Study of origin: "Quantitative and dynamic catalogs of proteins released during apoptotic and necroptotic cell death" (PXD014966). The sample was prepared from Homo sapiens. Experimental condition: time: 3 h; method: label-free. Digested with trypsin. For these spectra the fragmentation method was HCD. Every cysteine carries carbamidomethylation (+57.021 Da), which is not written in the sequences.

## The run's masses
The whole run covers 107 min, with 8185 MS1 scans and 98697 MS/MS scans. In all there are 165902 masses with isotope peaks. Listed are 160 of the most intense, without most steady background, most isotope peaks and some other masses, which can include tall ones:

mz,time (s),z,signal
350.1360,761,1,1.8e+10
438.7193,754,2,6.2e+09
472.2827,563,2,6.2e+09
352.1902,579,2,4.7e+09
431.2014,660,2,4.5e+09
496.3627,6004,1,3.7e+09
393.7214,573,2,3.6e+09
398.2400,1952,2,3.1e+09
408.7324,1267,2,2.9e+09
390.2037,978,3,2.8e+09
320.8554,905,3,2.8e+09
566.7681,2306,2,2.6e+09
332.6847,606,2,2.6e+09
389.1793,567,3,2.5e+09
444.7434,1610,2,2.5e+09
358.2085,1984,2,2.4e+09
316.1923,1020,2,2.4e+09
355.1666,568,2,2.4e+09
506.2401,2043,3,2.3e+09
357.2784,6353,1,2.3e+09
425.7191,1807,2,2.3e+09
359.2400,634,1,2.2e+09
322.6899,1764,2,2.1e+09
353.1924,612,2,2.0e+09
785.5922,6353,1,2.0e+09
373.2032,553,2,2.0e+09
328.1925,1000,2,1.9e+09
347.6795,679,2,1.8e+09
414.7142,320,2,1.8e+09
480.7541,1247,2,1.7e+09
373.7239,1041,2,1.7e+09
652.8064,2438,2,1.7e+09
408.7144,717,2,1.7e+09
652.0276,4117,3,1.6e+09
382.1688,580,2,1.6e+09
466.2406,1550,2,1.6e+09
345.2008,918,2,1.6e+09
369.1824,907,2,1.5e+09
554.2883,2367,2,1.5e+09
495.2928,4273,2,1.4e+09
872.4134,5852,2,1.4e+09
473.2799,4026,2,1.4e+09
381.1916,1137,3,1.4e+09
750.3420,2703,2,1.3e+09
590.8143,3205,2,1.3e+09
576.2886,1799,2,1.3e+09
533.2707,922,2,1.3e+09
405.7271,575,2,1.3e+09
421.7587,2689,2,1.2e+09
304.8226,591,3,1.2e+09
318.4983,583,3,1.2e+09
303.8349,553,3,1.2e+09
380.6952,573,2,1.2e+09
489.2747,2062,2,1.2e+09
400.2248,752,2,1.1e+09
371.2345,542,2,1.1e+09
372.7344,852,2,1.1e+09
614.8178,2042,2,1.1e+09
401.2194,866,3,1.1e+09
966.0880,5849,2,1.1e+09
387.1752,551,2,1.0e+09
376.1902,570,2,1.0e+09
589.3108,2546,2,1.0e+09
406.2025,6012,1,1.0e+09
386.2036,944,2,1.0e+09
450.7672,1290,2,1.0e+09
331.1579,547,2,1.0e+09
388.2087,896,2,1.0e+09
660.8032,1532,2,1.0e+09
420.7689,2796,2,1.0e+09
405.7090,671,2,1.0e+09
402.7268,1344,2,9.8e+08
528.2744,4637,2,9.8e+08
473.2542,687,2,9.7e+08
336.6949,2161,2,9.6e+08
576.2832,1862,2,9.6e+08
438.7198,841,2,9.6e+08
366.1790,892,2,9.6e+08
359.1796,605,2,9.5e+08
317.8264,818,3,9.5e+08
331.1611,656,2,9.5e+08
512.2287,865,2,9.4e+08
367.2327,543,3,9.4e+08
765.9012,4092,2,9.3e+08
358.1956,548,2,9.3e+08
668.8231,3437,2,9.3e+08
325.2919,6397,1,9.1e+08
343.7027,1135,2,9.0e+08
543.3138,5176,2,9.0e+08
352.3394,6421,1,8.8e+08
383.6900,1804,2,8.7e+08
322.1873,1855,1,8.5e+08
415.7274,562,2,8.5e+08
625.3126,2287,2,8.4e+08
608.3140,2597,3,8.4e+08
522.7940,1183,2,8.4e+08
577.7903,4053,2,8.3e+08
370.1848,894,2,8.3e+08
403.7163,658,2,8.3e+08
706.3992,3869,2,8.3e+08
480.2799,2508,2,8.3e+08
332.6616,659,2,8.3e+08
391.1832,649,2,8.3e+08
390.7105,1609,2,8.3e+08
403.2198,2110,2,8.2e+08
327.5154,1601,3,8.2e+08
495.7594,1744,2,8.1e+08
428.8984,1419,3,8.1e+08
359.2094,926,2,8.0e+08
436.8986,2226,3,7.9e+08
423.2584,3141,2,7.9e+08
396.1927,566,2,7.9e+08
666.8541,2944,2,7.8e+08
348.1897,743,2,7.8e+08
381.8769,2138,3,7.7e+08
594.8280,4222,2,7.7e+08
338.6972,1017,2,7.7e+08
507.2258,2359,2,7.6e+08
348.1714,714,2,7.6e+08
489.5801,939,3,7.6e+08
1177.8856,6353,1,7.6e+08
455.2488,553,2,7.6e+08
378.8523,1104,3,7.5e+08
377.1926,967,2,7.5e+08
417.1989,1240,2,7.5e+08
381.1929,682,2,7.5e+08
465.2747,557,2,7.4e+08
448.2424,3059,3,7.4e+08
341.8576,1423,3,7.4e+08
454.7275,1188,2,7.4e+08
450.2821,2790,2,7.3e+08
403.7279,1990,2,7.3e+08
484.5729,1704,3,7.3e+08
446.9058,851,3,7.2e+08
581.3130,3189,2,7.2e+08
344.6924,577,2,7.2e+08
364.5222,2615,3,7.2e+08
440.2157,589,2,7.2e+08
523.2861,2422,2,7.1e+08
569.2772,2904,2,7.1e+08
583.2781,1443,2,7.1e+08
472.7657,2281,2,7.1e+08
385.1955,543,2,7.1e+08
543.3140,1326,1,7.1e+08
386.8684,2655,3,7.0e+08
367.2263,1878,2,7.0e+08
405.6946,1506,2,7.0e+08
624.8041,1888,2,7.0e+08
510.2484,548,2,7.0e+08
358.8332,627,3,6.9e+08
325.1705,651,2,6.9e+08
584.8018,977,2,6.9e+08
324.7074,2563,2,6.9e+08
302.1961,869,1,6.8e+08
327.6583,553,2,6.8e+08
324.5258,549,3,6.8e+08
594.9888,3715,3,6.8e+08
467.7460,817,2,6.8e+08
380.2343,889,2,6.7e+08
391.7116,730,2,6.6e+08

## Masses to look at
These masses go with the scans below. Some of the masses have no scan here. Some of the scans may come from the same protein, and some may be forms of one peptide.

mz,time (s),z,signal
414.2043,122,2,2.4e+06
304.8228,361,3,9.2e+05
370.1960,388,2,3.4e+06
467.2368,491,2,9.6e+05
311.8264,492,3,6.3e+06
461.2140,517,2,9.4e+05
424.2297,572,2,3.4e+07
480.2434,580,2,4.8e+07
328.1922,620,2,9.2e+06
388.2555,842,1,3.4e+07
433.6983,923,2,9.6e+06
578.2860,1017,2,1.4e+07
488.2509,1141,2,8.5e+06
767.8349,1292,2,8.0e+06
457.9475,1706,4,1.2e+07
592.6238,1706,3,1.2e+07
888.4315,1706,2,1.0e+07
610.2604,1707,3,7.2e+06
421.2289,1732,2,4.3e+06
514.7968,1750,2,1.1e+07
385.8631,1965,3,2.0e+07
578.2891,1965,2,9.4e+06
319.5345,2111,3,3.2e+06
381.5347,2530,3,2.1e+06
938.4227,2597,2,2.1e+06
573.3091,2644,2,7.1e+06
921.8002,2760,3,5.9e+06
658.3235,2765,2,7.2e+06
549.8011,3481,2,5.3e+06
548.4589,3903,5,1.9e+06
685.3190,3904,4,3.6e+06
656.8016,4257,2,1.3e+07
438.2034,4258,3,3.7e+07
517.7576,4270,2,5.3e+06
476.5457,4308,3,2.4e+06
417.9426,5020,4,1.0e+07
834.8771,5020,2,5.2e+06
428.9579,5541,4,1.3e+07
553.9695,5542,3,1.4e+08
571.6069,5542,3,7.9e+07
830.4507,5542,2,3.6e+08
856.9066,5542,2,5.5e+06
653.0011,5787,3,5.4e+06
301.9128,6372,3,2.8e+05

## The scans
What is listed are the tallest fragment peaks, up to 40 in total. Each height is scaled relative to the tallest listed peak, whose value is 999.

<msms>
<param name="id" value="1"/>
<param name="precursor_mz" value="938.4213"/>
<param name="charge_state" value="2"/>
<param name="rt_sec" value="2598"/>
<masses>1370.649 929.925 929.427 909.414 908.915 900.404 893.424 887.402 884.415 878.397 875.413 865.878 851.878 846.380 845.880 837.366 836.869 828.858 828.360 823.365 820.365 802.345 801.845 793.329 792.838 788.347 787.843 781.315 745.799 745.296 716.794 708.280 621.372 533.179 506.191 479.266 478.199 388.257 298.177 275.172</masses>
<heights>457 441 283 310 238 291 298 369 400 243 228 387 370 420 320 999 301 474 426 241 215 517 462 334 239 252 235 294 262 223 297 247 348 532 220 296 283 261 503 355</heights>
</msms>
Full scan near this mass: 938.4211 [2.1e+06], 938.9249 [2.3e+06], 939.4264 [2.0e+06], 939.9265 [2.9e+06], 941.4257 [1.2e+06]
Hits: no peptide assigned

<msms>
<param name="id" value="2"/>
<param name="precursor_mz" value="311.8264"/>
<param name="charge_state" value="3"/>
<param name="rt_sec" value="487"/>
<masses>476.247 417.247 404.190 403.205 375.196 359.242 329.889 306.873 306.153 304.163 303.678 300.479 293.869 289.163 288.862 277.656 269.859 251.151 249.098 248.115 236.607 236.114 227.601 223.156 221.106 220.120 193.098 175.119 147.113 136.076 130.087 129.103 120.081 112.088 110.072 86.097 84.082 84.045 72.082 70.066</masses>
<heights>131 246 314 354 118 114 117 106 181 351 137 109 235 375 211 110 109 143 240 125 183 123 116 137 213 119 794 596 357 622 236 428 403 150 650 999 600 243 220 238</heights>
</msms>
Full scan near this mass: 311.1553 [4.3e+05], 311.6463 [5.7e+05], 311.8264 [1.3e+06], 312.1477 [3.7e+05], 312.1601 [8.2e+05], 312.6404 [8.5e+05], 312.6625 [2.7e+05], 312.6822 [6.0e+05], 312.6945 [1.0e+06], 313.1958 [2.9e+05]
Hits:
- QHNHLER (prob. 0.99)
Ion assignments: 175.119 = y(1); 304.163 = y(2); 417.247 = y(3); 277.656 = y(4)++; 403.205 = y(6)++; 248.115 = b(2)-H2O; 249.098 = b(2)-NH3; 306.153 = precursor-NH3+++; 84.045 = Imm-E-H2O; 86.097 = Imm-L/I; 110.072 = Imm-H; 112.088 = Imm-R-NH3

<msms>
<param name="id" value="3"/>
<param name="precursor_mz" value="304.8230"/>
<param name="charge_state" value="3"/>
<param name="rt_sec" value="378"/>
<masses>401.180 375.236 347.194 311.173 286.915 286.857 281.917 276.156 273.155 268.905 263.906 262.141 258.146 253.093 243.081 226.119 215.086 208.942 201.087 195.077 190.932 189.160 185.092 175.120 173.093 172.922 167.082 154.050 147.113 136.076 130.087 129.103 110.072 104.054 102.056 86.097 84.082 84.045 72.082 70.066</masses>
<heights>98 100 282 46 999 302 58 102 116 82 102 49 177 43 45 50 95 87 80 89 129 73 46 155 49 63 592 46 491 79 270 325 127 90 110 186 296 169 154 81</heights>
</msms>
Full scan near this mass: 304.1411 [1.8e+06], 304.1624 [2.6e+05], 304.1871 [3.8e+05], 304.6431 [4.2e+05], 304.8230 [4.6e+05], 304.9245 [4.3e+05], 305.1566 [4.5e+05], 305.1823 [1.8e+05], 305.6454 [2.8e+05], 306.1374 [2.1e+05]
Hits:
- REDIHDK (prob. 0.95)
Ion assignments: 147.113 = y(1); 262.141 = y(2); 401.180 = b(3); 129.103 = y(1)-H2O; 130.087 = y(1)-NH3; 84.045 = Imm-E-H2O; 84.082 = Imm-K-NH3; 86.097 = Imm-L/I; 102.056 = Imm-E; 110.072 = Imm-H

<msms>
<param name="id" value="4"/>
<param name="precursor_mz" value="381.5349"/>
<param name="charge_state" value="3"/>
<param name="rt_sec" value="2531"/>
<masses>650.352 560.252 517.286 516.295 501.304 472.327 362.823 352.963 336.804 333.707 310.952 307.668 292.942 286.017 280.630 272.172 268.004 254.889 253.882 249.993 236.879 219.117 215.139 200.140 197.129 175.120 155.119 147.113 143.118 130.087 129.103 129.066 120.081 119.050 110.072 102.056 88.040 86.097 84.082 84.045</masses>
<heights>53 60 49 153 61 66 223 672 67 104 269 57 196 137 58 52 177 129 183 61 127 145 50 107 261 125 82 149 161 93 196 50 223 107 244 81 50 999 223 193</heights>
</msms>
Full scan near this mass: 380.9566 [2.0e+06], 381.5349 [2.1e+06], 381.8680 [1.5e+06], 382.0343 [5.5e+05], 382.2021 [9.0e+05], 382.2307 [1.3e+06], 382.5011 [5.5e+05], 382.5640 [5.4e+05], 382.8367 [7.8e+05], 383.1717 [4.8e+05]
Hits:
- ELNILHEM[+15.9949]K (prob. 0.90)
Ion assignments: 147.113 = y(1); 560.252 = y(4); 280.630 = y(4)++; 129.103 = y(1)-H2O; 130.087 = y(1)-NH3; 102.056 = a(1); 215.139 = a(2); 84.045 = Imm-E-H2O; 84.082 = Imm-K-NH3; 86.097 = Imm-L/I; 110.072 = Imm-H

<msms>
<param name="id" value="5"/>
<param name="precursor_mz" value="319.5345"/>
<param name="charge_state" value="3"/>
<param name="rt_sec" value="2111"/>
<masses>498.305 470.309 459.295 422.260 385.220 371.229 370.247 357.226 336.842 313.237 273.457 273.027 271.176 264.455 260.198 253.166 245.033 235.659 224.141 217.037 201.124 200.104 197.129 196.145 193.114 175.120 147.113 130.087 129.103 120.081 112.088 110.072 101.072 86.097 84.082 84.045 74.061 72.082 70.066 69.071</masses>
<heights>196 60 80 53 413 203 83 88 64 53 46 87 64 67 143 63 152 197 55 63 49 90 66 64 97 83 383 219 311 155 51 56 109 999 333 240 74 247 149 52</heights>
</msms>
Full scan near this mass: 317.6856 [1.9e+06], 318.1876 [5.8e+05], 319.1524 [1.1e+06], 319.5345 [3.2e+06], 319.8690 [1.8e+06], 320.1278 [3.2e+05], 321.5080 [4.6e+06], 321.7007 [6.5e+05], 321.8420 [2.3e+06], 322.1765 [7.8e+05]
Hits:
- IRDLAQLK (prob. 0.98)
Ion assignments: 147.113 = y(1); 74.061 = y(1)++; 260.198 = y(2); 459.295 = y(4); 422.260 = y(7)++; 385.220 = b(3); 193.114 = b(3)++; 498.305 = b(4); 129.103 = y(1)-H2O; 130.087 = y(1)-NH3; 370.247 = y(3)-H2O; 371.229 = y(3)-NH3; 253.166 = b(2)-NH3; 357.226 = a(3); 470.309 = a(4); 200.104 = int(AQ); 84.045 = Imm-Q-NH3; 84.082 = Imm-K-NH3; 86.097 = Imm-L/I; 101.072 = Imm-Q; 112.088 = Imm-R-NH3

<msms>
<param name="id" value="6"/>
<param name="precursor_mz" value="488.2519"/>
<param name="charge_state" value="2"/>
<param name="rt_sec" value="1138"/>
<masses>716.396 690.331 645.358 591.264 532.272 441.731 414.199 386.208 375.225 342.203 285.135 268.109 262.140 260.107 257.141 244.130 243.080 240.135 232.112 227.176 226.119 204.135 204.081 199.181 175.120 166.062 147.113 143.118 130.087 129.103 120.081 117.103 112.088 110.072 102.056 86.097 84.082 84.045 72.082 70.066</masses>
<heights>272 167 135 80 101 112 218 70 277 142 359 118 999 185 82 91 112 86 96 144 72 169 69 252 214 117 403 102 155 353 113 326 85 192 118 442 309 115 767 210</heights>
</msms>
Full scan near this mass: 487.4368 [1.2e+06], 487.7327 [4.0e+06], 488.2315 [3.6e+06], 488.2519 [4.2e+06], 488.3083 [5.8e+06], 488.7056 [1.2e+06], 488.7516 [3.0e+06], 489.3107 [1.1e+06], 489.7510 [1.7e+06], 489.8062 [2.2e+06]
Hits:
- VCALEQQK (prob. 0.99)
Ion assignments: 147.113 = y(1); 532.272 = y(4); 645.358 = y(5); 716.396 = y(6); 260.107 = b(2); 129.103 = y(1)-H2O; 130.087 = y(1)-NH3; 386.208 = y(3)-NH3; 232.112 = a(2); 72.082 = Imm-V; 84.045 = Imm-E-H2O; 84.082 = Imm-K-NH3; 86.097 = Imm-L/I; 102.056 = Imm-E

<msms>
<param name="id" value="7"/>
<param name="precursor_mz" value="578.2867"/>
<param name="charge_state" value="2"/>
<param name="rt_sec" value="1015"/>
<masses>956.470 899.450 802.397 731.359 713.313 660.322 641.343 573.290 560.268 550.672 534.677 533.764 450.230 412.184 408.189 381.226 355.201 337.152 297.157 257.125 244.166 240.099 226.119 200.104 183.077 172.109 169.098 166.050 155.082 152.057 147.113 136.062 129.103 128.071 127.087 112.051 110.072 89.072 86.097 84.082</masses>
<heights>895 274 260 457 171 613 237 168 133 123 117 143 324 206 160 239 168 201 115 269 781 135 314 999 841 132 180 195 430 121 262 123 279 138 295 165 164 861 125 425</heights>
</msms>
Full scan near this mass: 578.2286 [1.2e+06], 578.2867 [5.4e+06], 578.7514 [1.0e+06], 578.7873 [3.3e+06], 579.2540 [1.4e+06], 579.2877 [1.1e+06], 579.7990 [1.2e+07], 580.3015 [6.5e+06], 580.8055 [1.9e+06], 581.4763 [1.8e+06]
Hits:
- AQGPAASAEEPK (prob. 0.99)
Ion assignments: 147.113 = y(1); 244.166 = y(2); 573.290 = y(5); 660.322 = y(6); 731.359 = y(7); 802.397 = y(8); 899.450 = y(9); 450.230 = y(9)++; 956.470 = y(10); 200.104 = b(2); 257.125 = b(3); 129.103 = y(1)-H2O; 355.201 = y(3)-H2O; 533.764 = y(11)-H2O++; 183.077 = b(2)-NH3; 240.099 = b(3)-NH3; 337.152 = b(4)-NH3; 408.189 = b(5)-NH3; 172.109 = a(2); 127.087 = int(GP-CO); 155.082 = int(GP); 169.098 = int(PA); 226.119 = int(GPA); 297.157 = int(GPAA); 84.082 = Imm-K-NH3

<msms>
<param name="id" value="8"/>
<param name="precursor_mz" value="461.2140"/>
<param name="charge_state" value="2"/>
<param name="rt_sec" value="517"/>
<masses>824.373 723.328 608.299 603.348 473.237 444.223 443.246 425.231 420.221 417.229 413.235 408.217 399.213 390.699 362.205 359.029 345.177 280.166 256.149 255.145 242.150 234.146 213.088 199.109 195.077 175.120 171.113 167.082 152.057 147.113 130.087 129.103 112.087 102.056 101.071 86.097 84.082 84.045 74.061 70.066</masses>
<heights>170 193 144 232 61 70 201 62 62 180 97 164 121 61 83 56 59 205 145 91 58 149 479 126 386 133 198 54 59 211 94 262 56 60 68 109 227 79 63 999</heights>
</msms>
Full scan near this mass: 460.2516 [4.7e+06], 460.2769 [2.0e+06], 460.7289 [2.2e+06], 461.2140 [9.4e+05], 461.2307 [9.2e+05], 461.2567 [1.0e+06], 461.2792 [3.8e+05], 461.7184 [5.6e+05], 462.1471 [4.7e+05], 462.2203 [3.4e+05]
Hits:
- PTDSTASSR (prob. 0.90)
Ion assignments: 175.120 = y(1); 420.221 = y(4); 608.299 = y(6); 723.328 = y(7); 824.373 = y(8); 199.109 = b(2); 171.113 = a(2); 70.066 = Imm-P; 74.061 = Imm-T; 112.087 = Imm-R-NH3

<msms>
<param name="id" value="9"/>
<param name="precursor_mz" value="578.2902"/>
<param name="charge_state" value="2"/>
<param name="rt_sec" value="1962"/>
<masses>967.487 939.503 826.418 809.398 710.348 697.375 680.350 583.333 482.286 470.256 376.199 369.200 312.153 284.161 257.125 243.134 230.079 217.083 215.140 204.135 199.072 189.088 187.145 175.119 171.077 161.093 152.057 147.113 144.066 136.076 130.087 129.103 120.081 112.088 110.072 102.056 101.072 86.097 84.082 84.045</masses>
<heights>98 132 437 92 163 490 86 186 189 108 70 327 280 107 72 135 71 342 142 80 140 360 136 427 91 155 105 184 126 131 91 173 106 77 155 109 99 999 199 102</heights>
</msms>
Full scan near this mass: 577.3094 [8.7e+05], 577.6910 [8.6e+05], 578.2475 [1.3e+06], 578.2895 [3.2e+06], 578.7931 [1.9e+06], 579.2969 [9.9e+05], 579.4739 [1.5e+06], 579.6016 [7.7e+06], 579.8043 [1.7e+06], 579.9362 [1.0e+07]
Hits:
- DTLENTIGHR (prob. 0.90)
Ion assignments: 175.119 = y(1); 369.200 = y(3); 482.286 = y(4); 583.333 = y(5); 697.375 = y(6); 826.418 = y(7); 939.503 = y(8); 470.256 = y(8)++; 217.083 = b(2); 680.350 = y(6)-NH3; 809.398 = y(7)-NH3; 199.072 = b(2)-H2O; 312.153 = b(3)-H2O; 189.088 = a(2); 187.145 = int(TL-CO); 215.140 = int(TL); 243.134 = int(LE); 84.045 = Imm-E-H2O; 86.097 = Imm-L/I; 102.056 = Imm-E; 110.072 = Imm-H; 112.088 = Imm-R-NH3

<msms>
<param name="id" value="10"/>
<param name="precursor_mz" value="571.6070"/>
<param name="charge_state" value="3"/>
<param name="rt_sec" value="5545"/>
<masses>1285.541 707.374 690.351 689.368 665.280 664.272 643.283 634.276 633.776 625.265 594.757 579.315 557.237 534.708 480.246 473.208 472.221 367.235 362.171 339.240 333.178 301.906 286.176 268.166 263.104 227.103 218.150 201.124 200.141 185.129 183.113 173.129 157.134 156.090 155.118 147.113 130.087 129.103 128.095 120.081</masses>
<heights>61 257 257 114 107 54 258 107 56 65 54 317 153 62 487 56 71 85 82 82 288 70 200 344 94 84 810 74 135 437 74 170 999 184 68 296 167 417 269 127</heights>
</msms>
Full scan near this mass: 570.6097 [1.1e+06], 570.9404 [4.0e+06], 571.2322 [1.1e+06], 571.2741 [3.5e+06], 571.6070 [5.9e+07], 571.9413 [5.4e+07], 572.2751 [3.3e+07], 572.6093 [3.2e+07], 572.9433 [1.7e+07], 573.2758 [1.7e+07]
Hits:
- ALTVPELTQQVFDAK with an iron(III) ion in place of three protons (+52.911 Da) (unlocalised) (prob. 0.90)
Ion assignments: 147.113 = y(1); 218.150 = y(2); 333.178 = y(3); 480.246 = y(4); 579.315 = y(5); 707.374 = y(6); 185.129 = b(2); 286.176 = b(3); 129.103 = y(1)-H2O; 130.087 = y(1)-NH3; 200.141 = y(2)-H2O; 201.124 = y(2)-NH3; 689.368 = y(6)-H2O; 690.351 = y(6)-NH3; 268.166 = b(3)-H2O; 367.235 = b(4)-H2O; 157.134 = a(2); 263.104 = int(FD); 362.171 = int(VFD); 120.081 = Imm-F

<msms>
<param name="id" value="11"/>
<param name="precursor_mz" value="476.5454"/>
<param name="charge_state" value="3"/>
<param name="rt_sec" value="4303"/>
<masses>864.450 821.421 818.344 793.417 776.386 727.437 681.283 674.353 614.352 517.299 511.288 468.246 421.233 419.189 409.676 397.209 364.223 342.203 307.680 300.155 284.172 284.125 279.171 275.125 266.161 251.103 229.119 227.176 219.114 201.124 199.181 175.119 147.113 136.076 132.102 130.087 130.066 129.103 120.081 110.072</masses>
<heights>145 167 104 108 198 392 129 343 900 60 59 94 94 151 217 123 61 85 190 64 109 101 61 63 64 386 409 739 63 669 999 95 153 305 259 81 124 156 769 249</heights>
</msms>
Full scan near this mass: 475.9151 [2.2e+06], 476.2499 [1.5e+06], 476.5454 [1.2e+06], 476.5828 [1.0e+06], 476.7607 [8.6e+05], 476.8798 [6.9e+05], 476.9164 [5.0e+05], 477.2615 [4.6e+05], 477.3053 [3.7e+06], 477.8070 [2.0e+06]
Hits:
- DYAFIHFDERD (prob. 0.45)
- anything else (prob. 0.55)
Ion assignments: 419.189 = y(3); 681.283 = y(5); 818.344 = y(6); 409.676 = y(6)++; 251.103 = a(2); 110.072 = Imm-H; 120.081 = Imm-F; 136.076 = Imm-Y

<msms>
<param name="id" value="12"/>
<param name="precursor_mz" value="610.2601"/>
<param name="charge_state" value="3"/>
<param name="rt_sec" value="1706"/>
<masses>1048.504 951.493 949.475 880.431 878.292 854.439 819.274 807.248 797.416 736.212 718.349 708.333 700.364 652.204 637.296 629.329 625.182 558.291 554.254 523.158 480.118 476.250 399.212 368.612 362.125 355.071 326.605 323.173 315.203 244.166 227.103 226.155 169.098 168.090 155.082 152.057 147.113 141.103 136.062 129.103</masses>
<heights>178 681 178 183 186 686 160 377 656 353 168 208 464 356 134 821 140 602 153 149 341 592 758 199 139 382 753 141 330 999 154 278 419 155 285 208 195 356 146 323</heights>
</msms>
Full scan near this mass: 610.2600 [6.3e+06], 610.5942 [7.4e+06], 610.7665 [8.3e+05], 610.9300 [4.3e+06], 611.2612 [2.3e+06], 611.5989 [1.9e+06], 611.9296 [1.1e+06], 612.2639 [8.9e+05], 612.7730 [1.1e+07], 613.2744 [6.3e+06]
Hits:
- APEQEQAAPGPAAGGEAPK, carrying an iron(III) ion in place of three protons (+52.911 Da) at an undetermined site (prob. 0.90)
Ion assignments: 147.113 = y(1); 244.166 = y(2); 315.203 = y(3); 558.291 = y(6); 629.329 = y(7); 700.364 = y(8); 797.416 = y(9); 399.212 = y(9)++; 854.439 = y(10); 951.493 = y(11); 476.250 = y(11)++; 169.098 = b(2); 736.212 = b(6); 807.248 = b(7); 878.292 = b(8); 129.103 = y(1)-H2O; 226.155 = y(2)-H2O; 141.103 = a(2); 155.082 = int(PG); 323.173 = int(APGP)

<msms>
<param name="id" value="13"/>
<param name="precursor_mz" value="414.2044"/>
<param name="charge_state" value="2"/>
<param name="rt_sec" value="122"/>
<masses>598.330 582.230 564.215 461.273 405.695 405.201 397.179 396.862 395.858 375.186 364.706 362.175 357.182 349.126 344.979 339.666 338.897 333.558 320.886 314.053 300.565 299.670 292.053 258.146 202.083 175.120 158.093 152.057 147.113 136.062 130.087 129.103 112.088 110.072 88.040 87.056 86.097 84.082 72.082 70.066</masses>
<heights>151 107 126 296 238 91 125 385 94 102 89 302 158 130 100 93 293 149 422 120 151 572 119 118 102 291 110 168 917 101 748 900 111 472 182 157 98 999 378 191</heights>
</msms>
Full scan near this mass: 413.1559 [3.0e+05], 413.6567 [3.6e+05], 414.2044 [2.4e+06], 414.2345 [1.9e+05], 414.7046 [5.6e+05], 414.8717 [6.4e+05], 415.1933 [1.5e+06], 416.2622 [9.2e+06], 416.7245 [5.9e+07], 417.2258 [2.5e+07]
Hits:
- NDHGGTVK (prob. 0.99)
Ion assignments: 147.113 = y(1); 461.273 = y(5); 598.330 = y(6); 299.670 = y(6)++; 357.182 = y(7)++; 582.230 = b(6); 129.103 = y(1)-H2O; 130.087 = y(1)-NH3; 349.126 = b(3)-H2O; 564.215 = b(6)-H2O; 87.056 = a(1); 202.083 = a(2); 405.201 = precursor-H2O++; 405.695 = precursor-NH3++; 258.146 = int(GTV); 72.082 = Imm-V; 84.082 = Imm-K-NH3; 88.040 = Imm-D; 110.072 = Imm-H

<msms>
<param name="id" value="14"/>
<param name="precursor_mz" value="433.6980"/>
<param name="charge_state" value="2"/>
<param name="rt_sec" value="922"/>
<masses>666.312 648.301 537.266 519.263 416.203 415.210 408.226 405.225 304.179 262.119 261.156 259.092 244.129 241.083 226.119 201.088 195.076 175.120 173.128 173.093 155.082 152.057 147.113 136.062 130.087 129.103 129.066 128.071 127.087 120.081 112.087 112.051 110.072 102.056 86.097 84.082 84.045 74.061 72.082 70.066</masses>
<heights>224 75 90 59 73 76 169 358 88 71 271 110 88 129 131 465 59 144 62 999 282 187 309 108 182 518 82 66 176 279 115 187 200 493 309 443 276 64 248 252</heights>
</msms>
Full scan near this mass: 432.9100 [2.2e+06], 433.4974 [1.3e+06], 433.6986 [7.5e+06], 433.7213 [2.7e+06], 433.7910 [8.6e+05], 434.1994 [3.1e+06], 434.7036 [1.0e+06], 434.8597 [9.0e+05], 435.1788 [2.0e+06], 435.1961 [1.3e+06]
Hits:
- AEEEFNK (prob. 0.99)
Ion assignments: 147.113 = y(1); 261.156 = y(2); 408.226 = y(3); 537.266 = y(4); 666.312 = y(5); 201.088 = b(2); 129.103 = y(1)-H2O; 130.087 = y(1)-NH3; 244.129 = y(2)-NH3; 648.301 = y(5)-H2O; 173.093 = a(2); 84.045 = Imm-E-H2O; 84.082 = Imm-K-NH3; 102.056 = Imm-E; 120.081 = Imm-F

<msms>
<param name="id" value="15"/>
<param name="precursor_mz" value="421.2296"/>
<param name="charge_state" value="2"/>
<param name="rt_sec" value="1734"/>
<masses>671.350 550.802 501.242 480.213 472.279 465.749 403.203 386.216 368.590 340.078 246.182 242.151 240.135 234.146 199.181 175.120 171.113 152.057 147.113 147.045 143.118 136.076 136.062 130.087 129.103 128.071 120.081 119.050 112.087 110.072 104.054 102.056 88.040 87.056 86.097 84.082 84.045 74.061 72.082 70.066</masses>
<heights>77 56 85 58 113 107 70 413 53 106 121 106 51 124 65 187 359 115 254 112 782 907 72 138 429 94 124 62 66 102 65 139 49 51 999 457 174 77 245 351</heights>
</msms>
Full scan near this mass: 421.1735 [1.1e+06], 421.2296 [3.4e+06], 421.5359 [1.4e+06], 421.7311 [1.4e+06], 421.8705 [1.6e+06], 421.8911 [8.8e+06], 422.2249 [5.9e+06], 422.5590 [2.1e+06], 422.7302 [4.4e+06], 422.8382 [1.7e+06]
Hits:
- GLAVDPNR (prob. 0.95)
Ion assignments: 175.120 = y(1); 386.216 = y(3); 501.242 = y(4); 671.350 = y(6); 171.113 = b(2); 242.151 = b(3); 143.118 = a(2); 70.066 = Imm-P; 72.082 = Imm-V; 86.097 = Imm-L/I; 87.056 = Imm-N; 88.040 = Imm-D; 112.087 = Imm-R-NH3

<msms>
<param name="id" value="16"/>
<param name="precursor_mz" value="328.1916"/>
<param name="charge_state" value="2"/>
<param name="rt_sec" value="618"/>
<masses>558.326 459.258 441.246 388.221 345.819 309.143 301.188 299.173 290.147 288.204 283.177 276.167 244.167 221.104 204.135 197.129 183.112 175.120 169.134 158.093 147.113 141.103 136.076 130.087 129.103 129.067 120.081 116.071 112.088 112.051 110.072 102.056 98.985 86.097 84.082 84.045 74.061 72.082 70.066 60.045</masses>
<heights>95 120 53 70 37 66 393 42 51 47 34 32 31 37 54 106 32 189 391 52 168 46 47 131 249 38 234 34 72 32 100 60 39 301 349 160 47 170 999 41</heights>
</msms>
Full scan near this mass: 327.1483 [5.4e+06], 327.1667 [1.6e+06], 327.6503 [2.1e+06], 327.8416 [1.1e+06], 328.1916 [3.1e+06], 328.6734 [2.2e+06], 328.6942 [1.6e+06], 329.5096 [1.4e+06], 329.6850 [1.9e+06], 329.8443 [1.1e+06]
Hits:
- PVASPGK (prob. 0.99)
Ion assignments: 147.113 = y(1); 204.135 = y(2); 301.188 = y(3); 388.221 = y(4); 459.258 = y(5); 558.326 = y(6); 197.129 = b(2); 129.103 = y(1)-H2O; 130.087 = y(1)-NH3; 283.177 = y(3)-H2O; 441.246 = y(5)-H2O; 169.134 = a(2); 60.045 = Imm-S; 70.066 = Imm-P; 72.082 = Imm-V; 84.082 = Imm-K-NH3

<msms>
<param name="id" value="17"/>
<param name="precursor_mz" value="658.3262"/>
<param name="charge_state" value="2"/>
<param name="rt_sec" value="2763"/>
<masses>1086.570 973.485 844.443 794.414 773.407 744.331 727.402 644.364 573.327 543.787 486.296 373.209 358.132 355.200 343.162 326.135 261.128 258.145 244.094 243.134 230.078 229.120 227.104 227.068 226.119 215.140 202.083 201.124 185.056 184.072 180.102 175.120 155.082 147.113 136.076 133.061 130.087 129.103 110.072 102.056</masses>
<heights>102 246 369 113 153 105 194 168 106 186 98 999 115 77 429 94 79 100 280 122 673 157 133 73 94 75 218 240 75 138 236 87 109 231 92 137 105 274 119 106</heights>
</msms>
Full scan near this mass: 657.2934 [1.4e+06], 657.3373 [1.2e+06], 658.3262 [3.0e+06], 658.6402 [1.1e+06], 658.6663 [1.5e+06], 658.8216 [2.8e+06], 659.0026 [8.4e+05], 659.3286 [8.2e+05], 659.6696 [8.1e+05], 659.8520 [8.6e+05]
Hits:
- NDLEAEASLPEK (prob. 0.90)
Ion assignments: 147.113 = y(1); 373.209 = y(3); 486.296 = y(4); 573.327 = y(5); 644.364 = y(6); 773.407 = y(7); 844.443 = y(8); 973.485 = y(9); 1086.570 = y(10); 543.787 = y(10)++; 230.078 = b(2); 343.162 = b(3); 129.103 = y(1)-H2O; 130.087 = y(1)-NH3; 258.145 = y(2)-H2O; 355.200 = y(3)-H2O; 326.135 = b(3)-NH3; 202.083 = a(2); 201.124 = int(SL); 215.140 = int(LE-CO); 227.104 = int(PE); 229.120 = int(DL); 243.134 = int(LE); 102.056 = Imm-E

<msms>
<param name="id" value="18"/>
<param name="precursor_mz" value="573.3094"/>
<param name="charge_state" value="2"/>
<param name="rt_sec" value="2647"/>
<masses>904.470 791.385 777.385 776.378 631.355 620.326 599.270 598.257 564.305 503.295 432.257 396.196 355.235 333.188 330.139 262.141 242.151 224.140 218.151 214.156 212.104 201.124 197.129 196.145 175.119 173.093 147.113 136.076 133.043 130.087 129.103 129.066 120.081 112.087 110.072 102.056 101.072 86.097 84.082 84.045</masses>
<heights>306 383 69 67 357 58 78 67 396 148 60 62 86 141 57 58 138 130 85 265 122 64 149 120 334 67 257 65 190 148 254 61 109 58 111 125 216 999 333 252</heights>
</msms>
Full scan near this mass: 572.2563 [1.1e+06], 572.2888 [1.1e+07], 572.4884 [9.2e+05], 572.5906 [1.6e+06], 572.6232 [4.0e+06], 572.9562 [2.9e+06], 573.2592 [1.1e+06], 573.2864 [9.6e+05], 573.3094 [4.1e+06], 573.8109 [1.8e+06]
Hits:
- QLLCGAAVGTR (prob. 0.99)
Ion assignments: 175.119 = y(1); 333.188 = y(3); 432.257 = y(4); 503.295 = y(5); 631.355 = y(7); 791.385 = y(8); 396.196 = y(8)++; 904.470 = y(9); 242.151 = b(2); 355.235 = b(3); 224.140 = b(2)-H2O; 101.072 = a(1); 214.156 = a(2); 564.305 = precursor-H2O++; 129.066 = int(GA); 84.045 = Imm-Q-NH3; 86.097 = Imm-L/I; 112.087 = Imm-R-NH3; 133.043 = Imm-C(cam)

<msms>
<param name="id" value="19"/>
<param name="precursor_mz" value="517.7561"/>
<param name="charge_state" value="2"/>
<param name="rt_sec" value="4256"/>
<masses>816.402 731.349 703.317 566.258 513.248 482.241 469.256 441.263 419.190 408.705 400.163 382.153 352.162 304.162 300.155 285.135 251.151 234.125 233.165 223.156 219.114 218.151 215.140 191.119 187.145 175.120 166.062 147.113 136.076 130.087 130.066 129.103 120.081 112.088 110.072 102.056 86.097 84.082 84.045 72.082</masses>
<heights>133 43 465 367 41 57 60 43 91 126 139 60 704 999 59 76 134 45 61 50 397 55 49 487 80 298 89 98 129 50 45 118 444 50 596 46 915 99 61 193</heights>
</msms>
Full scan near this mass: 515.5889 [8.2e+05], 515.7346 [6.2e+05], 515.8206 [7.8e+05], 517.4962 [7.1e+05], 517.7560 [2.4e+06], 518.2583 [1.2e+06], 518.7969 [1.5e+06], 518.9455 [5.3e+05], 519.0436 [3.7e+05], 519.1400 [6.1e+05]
Hits:
- AFIHFDER (prob. 0.99)
Ion assignments: 175.120 = y(1); 304.162 = y(2); 419.190 = y(3); 566.258 = y(4); 703.317 = y(5); 352.162 = y(5)++; 816.402 = y(6); 408.705 = y(6)++; 482.241 = y(7)++; 219.114 = b(2); 469.256 = b(4); 731.349 = b(6); 191.119 = a(2); 441.263 = a(4); 223.156 = int(IH-CO); 251.151 = int(IH); 285.135 = int(HF); 400.163 = int(HFD); 513.248 = int(IHFD); 84.045 = Imm-E-H2O; 86.097 = Imm-L/I; 102.056 = Imm-E; 110.072 = Imm-H; 112.088 = Imm-R-NH3; 120.081 = Imm-F

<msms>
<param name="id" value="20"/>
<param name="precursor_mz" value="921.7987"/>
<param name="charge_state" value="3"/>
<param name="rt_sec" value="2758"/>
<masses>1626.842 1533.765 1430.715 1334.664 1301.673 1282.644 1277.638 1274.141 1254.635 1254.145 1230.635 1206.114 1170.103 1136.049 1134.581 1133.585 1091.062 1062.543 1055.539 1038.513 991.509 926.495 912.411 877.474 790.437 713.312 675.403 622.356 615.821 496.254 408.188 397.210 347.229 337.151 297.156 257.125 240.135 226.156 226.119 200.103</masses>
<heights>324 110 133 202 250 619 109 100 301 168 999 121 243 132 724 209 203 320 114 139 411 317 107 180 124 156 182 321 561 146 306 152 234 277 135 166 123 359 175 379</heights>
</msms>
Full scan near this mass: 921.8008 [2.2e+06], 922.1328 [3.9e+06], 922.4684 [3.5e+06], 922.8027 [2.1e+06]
Relative to scan 7, this peptide measures about 1607.82 Da heavier. The peaks in common include scan 7's b(2) and b(3). Shifted by that mass, divided by the ion's charge: that scan's y(9)++ to 1254.145 (y(25)++ here).
Hits:
- AQGPAASAEEPKPVEAPAANSDQTVTVK (prob. 0.99)
Ion assignments: 347.229 = y(3); 675.403 = y(6); 790.437 = y(7); 877.474 = y(8); 991.509 = y(9); 1062.543 = y(10); 1133.585 = y(11); 1230.635 = y(12); 615.821 = y(12)++; 1301.673 = y(13); 1430.715 = y(14); 1626.842 = y(16); 926.495 = y(18)++; 1055.539 = y(20)++; 1091.062 = y(21)++; 1134.581 = y(22)++; 1170.103 = y(23)++; 1254.145 = y(25)++; 1282.644 = y(26)++; 200.103 = b(2); 257.125 = b(3); 496.254 = b(6); 912.411 = b(10); 1533.765 = b(16); 1274.141 = y(26)-NH3++; 337.151 = b(4)-NH3; 408.188 = b(5)-NH3; 226.119 = int(GPA); 226.156 = int(PK); 240.135 = int(PAA); 297.156 = int(GPAA); 397.210 = int(PVEA); 622.356 = int(PKPVEA)

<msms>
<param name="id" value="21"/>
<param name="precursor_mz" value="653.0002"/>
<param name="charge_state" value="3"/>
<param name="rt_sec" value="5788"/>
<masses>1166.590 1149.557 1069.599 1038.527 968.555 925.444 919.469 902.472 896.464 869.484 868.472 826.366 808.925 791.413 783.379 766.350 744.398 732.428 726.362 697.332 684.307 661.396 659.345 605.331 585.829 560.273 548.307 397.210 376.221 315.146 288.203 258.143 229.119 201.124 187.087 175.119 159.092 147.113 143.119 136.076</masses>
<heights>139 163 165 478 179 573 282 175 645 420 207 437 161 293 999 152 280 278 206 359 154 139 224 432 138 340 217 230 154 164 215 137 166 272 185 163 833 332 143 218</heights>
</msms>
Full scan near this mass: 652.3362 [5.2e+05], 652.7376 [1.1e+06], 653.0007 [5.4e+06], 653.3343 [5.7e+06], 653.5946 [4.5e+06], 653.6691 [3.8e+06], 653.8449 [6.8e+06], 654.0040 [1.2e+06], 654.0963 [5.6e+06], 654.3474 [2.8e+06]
Hits:
- KFDTLWQLVEHYSYK (prob. 0.99)
Ion assignments: 147.113 = y(1); 397.210 = y(3); 560.273 = y(4); 697.332 = y(5); 925.444 = y(7); 1038.527 = y(8); 1166.590 = y(9); 605.331 = b(5); 791.413 = b(6); 919.469 = b(7); 1149.557 = y(9)-NH3; 201.124 = int(VE-CO); 229.119 = int(VE); 315.146 = int(WQ); 136.076 = Imm-Y; 159.092 = Imm-W
Further peaks fit a co-eluting peptide: VIHDNFGIVEGLM[+15.9949]TTVHAITATQK [z=4] - 376.221 = y(3); 548.307 = y(5); 726.362 = b(6); 732.428 = y(7); 783.379 = b(7); 869.484 = y(8); 896.464 = b(8); 968.555 = y(9); 1069.599 = y(10)

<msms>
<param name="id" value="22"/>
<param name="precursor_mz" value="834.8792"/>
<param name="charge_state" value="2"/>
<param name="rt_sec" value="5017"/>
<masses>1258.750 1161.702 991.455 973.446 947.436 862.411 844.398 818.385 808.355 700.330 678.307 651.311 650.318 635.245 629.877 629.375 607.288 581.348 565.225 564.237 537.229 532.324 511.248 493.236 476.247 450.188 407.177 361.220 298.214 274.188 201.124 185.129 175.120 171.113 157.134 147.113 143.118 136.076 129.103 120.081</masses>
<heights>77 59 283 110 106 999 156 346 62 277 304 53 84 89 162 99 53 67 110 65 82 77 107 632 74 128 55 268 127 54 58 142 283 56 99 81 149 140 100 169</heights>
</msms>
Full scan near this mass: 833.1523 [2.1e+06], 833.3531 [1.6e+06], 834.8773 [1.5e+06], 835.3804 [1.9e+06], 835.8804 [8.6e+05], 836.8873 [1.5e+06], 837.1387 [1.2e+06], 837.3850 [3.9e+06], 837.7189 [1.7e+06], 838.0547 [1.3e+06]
Hits:
- AILVDLEPGTMDSVR and an iron(III) ion in place of three protons (+52.911 Da), position not fixed by the fragments (prob. 0.90)
Ion assignments: 175.120 = y(1); 274.188 = y(2); 361.220 = y(3); 476.247 = y(4); 607.288 = y(5); 862.411 = y(8); 991.455 = y(9); 185.129 = b(2); 298.214 = b(3); 565.225 = b(5); 678.307 = b(6); 844.398 = y(8)-H2O; 973.446 = y(9)-H2O; 157.134 = a(2); 537.229 = a(5)

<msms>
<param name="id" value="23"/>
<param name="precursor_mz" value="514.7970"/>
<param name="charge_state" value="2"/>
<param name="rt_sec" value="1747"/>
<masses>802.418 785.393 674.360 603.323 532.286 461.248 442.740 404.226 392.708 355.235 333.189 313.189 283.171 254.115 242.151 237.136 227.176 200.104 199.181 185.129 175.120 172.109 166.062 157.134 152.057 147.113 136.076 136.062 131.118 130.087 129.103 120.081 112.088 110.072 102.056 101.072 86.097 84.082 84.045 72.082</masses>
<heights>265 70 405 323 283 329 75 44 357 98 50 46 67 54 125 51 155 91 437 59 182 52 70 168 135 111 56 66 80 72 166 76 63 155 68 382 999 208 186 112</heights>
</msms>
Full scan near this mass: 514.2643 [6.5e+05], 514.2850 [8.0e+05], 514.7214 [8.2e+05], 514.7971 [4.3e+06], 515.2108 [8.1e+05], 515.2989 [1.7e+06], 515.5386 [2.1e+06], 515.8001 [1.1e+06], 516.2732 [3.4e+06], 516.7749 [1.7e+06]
Hits:
- LLQAAAGASAR (prob. 0.99)
Ion assignments: 175.120 = y(1); 333.189 = y(3); 404.226 = y(4); 461.248 = y(5); 532.286 = y(6); 603.323 = y(7); 674.360 = y(8); 802.418 = y(9); 227.176 = b(2); 355.235 = b(3); 785.393 = y(9)-NH3; 392.708 = y(9)-H2O++; 199.181 = a(2); 172.109 = int(QA-CO); 200.104 = int(QA); 242.151 = int(LQ); 313.189 = int(LQA); 84.045 = Imm-Q-NH3; 86.097 = Imm-L/I; 101.072 = Imm-Q; 112.088 = Imm-R-NH3

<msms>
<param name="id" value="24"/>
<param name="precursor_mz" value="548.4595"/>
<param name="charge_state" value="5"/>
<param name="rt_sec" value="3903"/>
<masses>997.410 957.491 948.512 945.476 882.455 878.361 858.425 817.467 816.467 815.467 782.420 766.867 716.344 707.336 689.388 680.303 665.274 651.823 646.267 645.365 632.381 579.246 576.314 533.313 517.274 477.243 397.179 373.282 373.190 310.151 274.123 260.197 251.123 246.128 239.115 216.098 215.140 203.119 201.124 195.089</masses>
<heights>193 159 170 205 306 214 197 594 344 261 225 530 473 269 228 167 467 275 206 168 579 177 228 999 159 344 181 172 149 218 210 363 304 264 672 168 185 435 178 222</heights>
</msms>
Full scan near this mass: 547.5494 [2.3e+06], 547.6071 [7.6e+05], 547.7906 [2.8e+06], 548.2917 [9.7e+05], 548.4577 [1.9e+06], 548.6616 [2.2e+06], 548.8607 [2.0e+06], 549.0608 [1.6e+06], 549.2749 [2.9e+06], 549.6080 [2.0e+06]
Hits:
- THASPADLCHYHSQESDGLVCLLK (prob. 0.90)
Ion assignments: 260.197 = y(2); 373.282 = y(3); 533.313 = y(4); 632.381 = y(5); 239.115 = b(2); 310.151 = b(3); 397.179 = b(4); 680.303 = b(7); 646.267 = b(17)+++; 997.410 = b(18)++; 665.274 = b(18)+++; 373.190 = int(LVC)

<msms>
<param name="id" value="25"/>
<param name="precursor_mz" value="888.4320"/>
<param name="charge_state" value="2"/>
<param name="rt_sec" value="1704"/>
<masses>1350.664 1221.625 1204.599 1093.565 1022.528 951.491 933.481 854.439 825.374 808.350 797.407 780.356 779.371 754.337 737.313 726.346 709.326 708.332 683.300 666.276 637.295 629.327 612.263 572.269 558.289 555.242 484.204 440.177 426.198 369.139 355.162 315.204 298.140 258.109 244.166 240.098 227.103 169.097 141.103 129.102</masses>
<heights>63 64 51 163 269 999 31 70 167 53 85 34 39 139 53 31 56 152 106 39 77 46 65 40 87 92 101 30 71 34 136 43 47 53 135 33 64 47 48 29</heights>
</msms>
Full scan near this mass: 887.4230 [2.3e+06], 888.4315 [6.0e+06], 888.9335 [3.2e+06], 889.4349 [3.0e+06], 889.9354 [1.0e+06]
Relative to scan 12, the neutral mass is about 52.91 Da lighter. Shared peaks include that scan's b(2), y(2), y(3), y(6), y(7), y(10) and y(11). Shifted by that mass: that scan's b(6) to 683.300, b(7) to 754.337, b(8) to 825.374.
Hits:
- APEQEQAAPGPAAGGEAPK (prob. 0.99)
Ion assignments: 244.166 = y(2); 315.204 = y(3); 558.289 = y(6); 629.327 = y(7); 854.439 = y(10); 951.491 = y(11); 1022.528 = y(12); 1093.565 = y(13); 1221.625 = y(14); 1350.664 = y(15); 169.097 = b(2); 298.140 = b(3); 426.198 = b(4); 555.242 = b(5); 683.300 = b(6); 754.337 = b(7); 825.374 = b(8); 129.102 = y(1)-H2O; 933.481 = y(11)-H2O; 1204.599 = y(14)-NH3; 666.276 = b(6)-NH3; 737.313 = b(7)-NH3; 808.350 = b(8)-NH3; 141.103 = a(2); 726.346 = a(7); 227.103 = int(PE); 240.098 = int(EQ-H2O); 258.109 = int(EQ); 355.162 = int(PEQ); 484.204 = int(PEQE); 612.263 = int(PEQEQ)

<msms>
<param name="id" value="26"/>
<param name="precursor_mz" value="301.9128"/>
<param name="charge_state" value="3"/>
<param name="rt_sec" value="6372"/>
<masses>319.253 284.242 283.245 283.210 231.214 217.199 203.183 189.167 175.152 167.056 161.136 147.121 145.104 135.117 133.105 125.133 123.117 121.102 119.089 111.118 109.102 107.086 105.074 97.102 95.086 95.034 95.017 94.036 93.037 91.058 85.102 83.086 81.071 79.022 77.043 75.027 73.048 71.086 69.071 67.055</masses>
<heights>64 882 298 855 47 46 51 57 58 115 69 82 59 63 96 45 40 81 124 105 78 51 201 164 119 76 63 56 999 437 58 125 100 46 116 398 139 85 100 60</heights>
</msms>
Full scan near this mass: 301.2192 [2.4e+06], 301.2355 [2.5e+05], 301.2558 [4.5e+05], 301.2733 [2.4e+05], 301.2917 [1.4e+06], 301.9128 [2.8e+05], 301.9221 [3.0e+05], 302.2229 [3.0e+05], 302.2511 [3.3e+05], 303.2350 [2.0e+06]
Hits: no peptide assigned

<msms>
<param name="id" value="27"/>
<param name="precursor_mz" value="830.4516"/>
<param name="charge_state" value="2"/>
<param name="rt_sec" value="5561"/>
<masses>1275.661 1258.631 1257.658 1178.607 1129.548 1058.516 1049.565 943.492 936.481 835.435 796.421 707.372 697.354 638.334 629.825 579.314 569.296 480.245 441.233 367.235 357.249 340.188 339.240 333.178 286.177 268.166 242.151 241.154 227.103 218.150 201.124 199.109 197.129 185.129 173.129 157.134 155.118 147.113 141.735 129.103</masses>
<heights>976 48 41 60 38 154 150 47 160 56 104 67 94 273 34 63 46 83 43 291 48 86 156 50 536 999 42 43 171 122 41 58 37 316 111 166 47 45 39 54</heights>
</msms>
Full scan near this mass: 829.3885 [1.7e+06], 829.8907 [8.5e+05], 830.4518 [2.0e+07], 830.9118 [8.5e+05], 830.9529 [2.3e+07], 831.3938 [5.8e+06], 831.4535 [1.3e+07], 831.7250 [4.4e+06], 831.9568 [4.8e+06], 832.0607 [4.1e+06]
Relative to scan 10, the neutral mass is about 52.91 Da lighter. Shared peaks include that scan's b(2), b(3), y(1), y(2), y(3), y(4), y(5) and y(6).
Hits:
- ALTVPELTQQVFDAK (prob. 0.99)
Ion assignments: 147.113 = y(1); 218.150 = y(2); 333.178 = y(3); 480.245 = y(4); 579.314 = y(5); 707.372 = y(6); 835.435 = y(7); 936.481 = y(8); 1049.565 = y(9); 1178.607 = y(10); 1275.661 = y(11); 638.334 = y(11)++; 185.129 = b(2); 286.177 = b(3); 129.103 = y(1)-H2O; 201.124 = y(2)-NH3; 1257.658 = y(11)-H2O; 1258.631 = y(11)-NH3; 629.825 = y(11)-NH3++; 268.166 = b(3)-H2O; 367.235 = b(4)-H2O; 157.134 = a(2); 197.129 = int(VP); 199.109 = int(PE-CO); 227.103 = int(PE); 340.188 = int(PEL); 441.233 = int(PELT); 569.296 = int(PELTQ); 697.354 = int(PELTQQ)

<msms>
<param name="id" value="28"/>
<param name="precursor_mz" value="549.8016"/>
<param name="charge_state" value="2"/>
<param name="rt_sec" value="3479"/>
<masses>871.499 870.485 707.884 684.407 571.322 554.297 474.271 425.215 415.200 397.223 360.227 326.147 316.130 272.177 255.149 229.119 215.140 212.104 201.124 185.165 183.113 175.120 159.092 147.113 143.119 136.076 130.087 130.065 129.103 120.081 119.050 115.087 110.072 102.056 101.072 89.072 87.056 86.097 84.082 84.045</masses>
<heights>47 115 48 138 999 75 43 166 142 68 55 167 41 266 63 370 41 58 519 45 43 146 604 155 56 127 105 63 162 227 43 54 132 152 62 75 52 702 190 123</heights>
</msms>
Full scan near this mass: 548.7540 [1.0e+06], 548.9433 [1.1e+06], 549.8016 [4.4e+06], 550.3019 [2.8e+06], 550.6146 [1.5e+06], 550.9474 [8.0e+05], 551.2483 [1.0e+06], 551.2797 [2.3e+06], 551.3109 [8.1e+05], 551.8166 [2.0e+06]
Hits:
- VEWIPNNVK (prob. 0.99)
Ion assignments: 147.113 = y(1); 360.227 = y(3); 474.271 = y(4); 571.322 = y(5); 684.407 = y(6); 870.485 = y(7); 229.119 = b(2); 415.200 = b(3); 129.103 = y(1)-H2O; 130.087 = y(1)-NH3; 554.297 = y(5)-NH3; 201.124 = a(2); 212.104 = int(PN); 316.130 = int(EW); 326.147 = int(PNN); 397.223 = int(WIP); 425.215 = int(PNNV); 84.045 = Imm-E-H2O; 84.082 = Imm-K-NH3; 86.097 = Imm-L/I; 87.056 = Imm-N; 102.056 = Imm-E; 159.092 = Imm-W

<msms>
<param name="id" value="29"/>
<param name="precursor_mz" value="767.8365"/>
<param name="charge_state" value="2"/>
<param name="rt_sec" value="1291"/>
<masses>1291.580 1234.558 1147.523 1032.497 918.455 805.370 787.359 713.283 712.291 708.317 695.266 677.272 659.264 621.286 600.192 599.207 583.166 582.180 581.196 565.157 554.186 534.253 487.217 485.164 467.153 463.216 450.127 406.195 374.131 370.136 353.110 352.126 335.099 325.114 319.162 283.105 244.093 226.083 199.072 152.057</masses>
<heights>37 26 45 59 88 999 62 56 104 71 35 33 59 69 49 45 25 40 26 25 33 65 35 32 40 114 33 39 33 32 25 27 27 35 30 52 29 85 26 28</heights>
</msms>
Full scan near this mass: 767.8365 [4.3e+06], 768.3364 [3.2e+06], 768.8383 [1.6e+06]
Hits:
- ENGSDNLPSSAGSGDK (prob. 0.99)
Ion assignments: 319.162 = y(3); 406.195 = y(4); 463.216 = y(5); 534.253 = y(6); 621.286 = y(7); 708.317 = y(8); 805.370 = y(9); 918.455 = y(10); 1032.497 = y(11); 1147.523 = y(12); 1234.558 = y(13); 1291.580 = y(14); 244.093 = b(2); 787.359 = y(9)-H2O; 226.083 = b(2)-H2O; 283.105 = b(3)-H2O; 370.136 = b(4)-H2O; 485.164 = b(5)-H2O; 599.207 = b(6)-H2O; 600.192 = b(6)-NH3; 712.291 = b(7)-H2O; 374.131 = int(NGSD); 487.217 = int(PSSAGS)

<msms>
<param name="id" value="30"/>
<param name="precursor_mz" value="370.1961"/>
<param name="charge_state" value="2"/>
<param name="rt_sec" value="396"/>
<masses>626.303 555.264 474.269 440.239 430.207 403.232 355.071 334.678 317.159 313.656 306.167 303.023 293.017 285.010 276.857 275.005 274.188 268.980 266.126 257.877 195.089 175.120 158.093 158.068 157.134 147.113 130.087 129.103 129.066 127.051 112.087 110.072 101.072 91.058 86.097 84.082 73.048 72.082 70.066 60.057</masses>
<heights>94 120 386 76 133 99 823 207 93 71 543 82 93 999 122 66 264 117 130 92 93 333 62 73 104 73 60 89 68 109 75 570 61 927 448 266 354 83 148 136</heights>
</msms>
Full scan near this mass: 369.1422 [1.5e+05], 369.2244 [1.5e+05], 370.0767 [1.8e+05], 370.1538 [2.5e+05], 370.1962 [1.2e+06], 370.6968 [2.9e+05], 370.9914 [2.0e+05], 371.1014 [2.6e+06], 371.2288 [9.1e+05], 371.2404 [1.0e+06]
Hits:
- AGHAEVR (prob. 0.99)
Ion assignments: 175.120 = y(1); 274.188 = y(2); 403.232 = y(3); 474.269 = y(4); 306.167 = y(5)++; 334.678 = y(6)++; 129.066 = b(2); 266.126 = b(3); 158.093 = y(1)-NH3; 101.072 = a(2); 72.082 = Imm-V; 110.072 = Imm-H; 112.087 = Imm-R-NH3

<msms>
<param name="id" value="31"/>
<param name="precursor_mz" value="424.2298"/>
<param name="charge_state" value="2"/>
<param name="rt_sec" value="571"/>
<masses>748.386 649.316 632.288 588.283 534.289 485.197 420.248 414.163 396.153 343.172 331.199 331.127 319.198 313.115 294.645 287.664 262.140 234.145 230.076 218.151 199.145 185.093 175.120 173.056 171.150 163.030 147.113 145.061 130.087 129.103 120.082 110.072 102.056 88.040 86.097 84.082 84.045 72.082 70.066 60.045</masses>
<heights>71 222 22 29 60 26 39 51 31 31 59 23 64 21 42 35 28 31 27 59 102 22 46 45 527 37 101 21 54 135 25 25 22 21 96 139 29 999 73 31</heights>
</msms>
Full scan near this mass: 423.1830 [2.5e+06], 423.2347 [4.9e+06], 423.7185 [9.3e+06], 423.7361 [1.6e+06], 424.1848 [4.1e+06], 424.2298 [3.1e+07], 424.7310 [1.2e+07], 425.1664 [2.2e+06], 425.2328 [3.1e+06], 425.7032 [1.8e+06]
Hits:
- VVDNTTAK (prob. 0.99)
Ion assignments: 147.113 = y(1); 218.151 = y(2); 319.198 = y(3); 420.248 = y(4); 534.289 = y(5); 649.316 = y(6); 748.386 = y(7); 199.145 = b(2); 129.103 = y(1)-H2O; 130.087 = y(1)-NH3; 632.288 = y(6)-NH3; 171.150 = a(2); 230.076 = int(DN); 313.115 = int(DNT-H2O); 331.127 = int(DNT); 72.082 = Imm-V; 84.082 = Imm-K-NH3; 88.040 = Imm-D

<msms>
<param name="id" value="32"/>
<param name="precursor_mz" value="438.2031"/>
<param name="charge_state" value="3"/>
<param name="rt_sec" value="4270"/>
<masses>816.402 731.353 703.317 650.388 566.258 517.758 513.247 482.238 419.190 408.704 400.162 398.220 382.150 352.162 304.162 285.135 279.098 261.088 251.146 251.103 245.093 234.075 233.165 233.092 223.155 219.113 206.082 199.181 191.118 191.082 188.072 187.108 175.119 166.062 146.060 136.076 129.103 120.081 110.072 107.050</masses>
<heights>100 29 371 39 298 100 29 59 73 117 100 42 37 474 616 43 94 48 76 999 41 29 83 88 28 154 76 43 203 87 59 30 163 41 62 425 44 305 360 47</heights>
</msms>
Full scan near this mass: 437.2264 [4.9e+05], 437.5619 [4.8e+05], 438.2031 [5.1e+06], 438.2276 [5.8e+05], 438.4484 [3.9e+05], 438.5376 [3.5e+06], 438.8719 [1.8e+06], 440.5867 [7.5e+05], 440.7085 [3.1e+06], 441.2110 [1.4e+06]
Relative to scan 19, the neutral mass is about 278.09 Da heavier. The peaks in common include that scan's y(2), y(3), y(4), y(5), y(5)++, y(6), y(6)++ and y(7)++.
Hits:
- DYAFIHFDER (prob. 0.99)
Ion assignments: 175.119 = y(1); 304.162 = y(2); 419.190 = y(3); 566.258 = y(4); 703.317 = y(5); 352.162 = y(5)++; 816.402 = y(6); 408.704 = y(6)++; 482.238 = y(7)++; 517.758 = y(8)++; 279.098 = b(2); 261.088 = b(2)-H2O; 251.103 = a(2); 191.118 = int(AF-CO); 219.113 = int(AF); 285.135 = int(HF); 398.220 = int(FIH); 400.162 = int(HFD); 513.247 = int(IHFD); 110.072 = Imm-H; 120.081 = Imm-F; 136.076 = Imm-Y

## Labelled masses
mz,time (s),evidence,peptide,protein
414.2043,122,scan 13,NDHGGTVK,SIN3A
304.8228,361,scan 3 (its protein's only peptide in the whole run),REDIHDK,EMP2 (rests on one peptide)
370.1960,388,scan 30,AGHAEVR,MMS19
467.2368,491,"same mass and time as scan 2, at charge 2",QHNHLER,OSBP
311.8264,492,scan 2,QHNHLER,OSBP
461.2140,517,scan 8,PTDSTASSR,ZC3H4
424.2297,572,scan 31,VVDNTTAK,RAB1B (or a close relative)
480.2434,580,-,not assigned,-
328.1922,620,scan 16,PVASPGK,NDUFAF1
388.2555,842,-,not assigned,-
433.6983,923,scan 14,AEEEFNK,BIN2
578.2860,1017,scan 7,AQGPAASAEEPK,BASP1
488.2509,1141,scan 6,VCALEQQK,ITGA4
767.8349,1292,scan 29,ENGSDNLPSSAGSGDK,TPD52L2
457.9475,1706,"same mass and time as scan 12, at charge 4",APEQEQAAPGPAAGGEAPK with an iron(III) ion in place of three protons (+52.911 Da) (unlocalised),BASP1
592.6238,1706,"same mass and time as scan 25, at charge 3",APEQEQAAPGPAAGGEAPK,BASP1
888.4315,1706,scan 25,APEQEQAAPGPAAGGEAPK,BASP1
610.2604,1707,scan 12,APEQEQAAPGPAAGGEAPK with an iron(III) ion in place of three protons (+52.911 Da) (unlocalised),BASP1
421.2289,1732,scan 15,GLAVDPNR,NOP16
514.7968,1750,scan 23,LLQAAAGASAR,MMS19
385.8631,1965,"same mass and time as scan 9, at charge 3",DTLENTIGHR,ECI1
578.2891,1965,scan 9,DTLENTIGHR,ECI1
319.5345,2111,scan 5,IRDLAQLK,STAT6
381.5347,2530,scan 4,ELNILHEM[+15.9949]K,ITGA4
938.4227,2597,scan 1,not assigned,-
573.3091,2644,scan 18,QLLCGAAVGTR,IMPDH1
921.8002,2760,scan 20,AQGPAASAEEPKPVEAPAANSDQTVTVK,BASP1
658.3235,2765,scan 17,NDLEAEASLPEK,NOP16
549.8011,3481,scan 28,VEWIPNNVK,TUBB (or a close relative)
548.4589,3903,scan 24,THASPADLCHYHSQESDGLVCLLK,SYK
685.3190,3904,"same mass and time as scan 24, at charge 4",THASPADLCHYHSQESDGLVCLLK,SYK
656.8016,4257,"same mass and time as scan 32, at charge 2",DYAFIHFDER,SYNCRIP
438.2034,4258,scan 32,DYAFIHFDER,SYNCRIP
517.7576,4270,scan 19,AFIHFDER,SYNCRIP
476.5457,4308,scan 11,DYAFIHFDERD (only a guess),"SYNCRIP, if the peptide is right"
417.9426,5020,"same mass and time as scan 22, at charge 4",AILVDLEPGTMDSVR with an iron(III) ion in place of three protons (+52.911 Da) (unlocalised),TUBB (or a close relative)
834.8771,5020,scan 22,"AILVDLEPGTMDSVR plus an iron(III) ion in place of three protons (+52.911 Da), site not determined",TUBB (or a close relative)
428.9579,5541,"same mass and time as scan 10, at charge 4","ALTVPELTQQVFDAK plus an iron(III) ion in place of three protons (+52.911 Da), site not determined",TUBB
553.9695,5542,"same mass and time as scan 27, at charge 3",ALTVPELTQQVFDAK,TUBB
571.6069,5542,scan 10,ALTVPELTQQVFDAK with an iron(III) ion in place of three protons (+52.911 Da) (unlocalised),TUBB
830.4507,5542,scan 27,ALTVPELTQQVFDAK,TUBB
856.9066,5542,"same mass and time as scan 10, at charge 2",ALTVPELTQQVFDAK with an iron(III) ion in place of three protons (+52.911 Da); the site is not settled,TUBB
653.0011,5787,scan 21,KFDTLWQLVEHYSYK,SYK
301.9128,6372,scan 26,not assigned,-

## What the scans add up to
- Scans 4 and 6: 2 peptides of Integrin alpha-4 (ITGA4, P13612). These scans cover residues 290-298 and 860-867 of its 1032 residues.
- Scans 7, 12, 20 and 25: 3 peptides of Brain acid soluble protein 1 (BASP1, P80723). These scans cover residues 103-121 and 199-226 of its 227 residues.
- Scans 10, 22, 27 and 28: 3 peptides of Tubulin beta chain (TUBB, P07437). These scans cover residues 63-77, 283-297 and 342-350 of its 444 residues. 2 of the peptides could also come from a close relative.
- Scans 15 and 17: 2 peptides of Nucleolar protein 16 (NOP16, Q9Y3C1). These scans cover residues 57-64 and 95-106 of its 178 residues.
- Scans 19 and 32: 2 peptides of Heterogeneous nuclear ribonucleoprotein Q (SYNCRIP, O60506). These scans cover residues 372-381 of its 623 residues. Scan 11 may belong here too.
- Scans 21 and 24: 2 peptides of Tyrosine-protein kinase SYK (SYK, P43405). These scans cover residues 81-104 and 233-247 of its 635 residues.
- Scans 23 and 30: 2 peptides of MMS19 nucleotide excision repair protein homolog (MMS19, Q96T76). These scans cover residues 374-384 and 855-861 of its 1030 residues.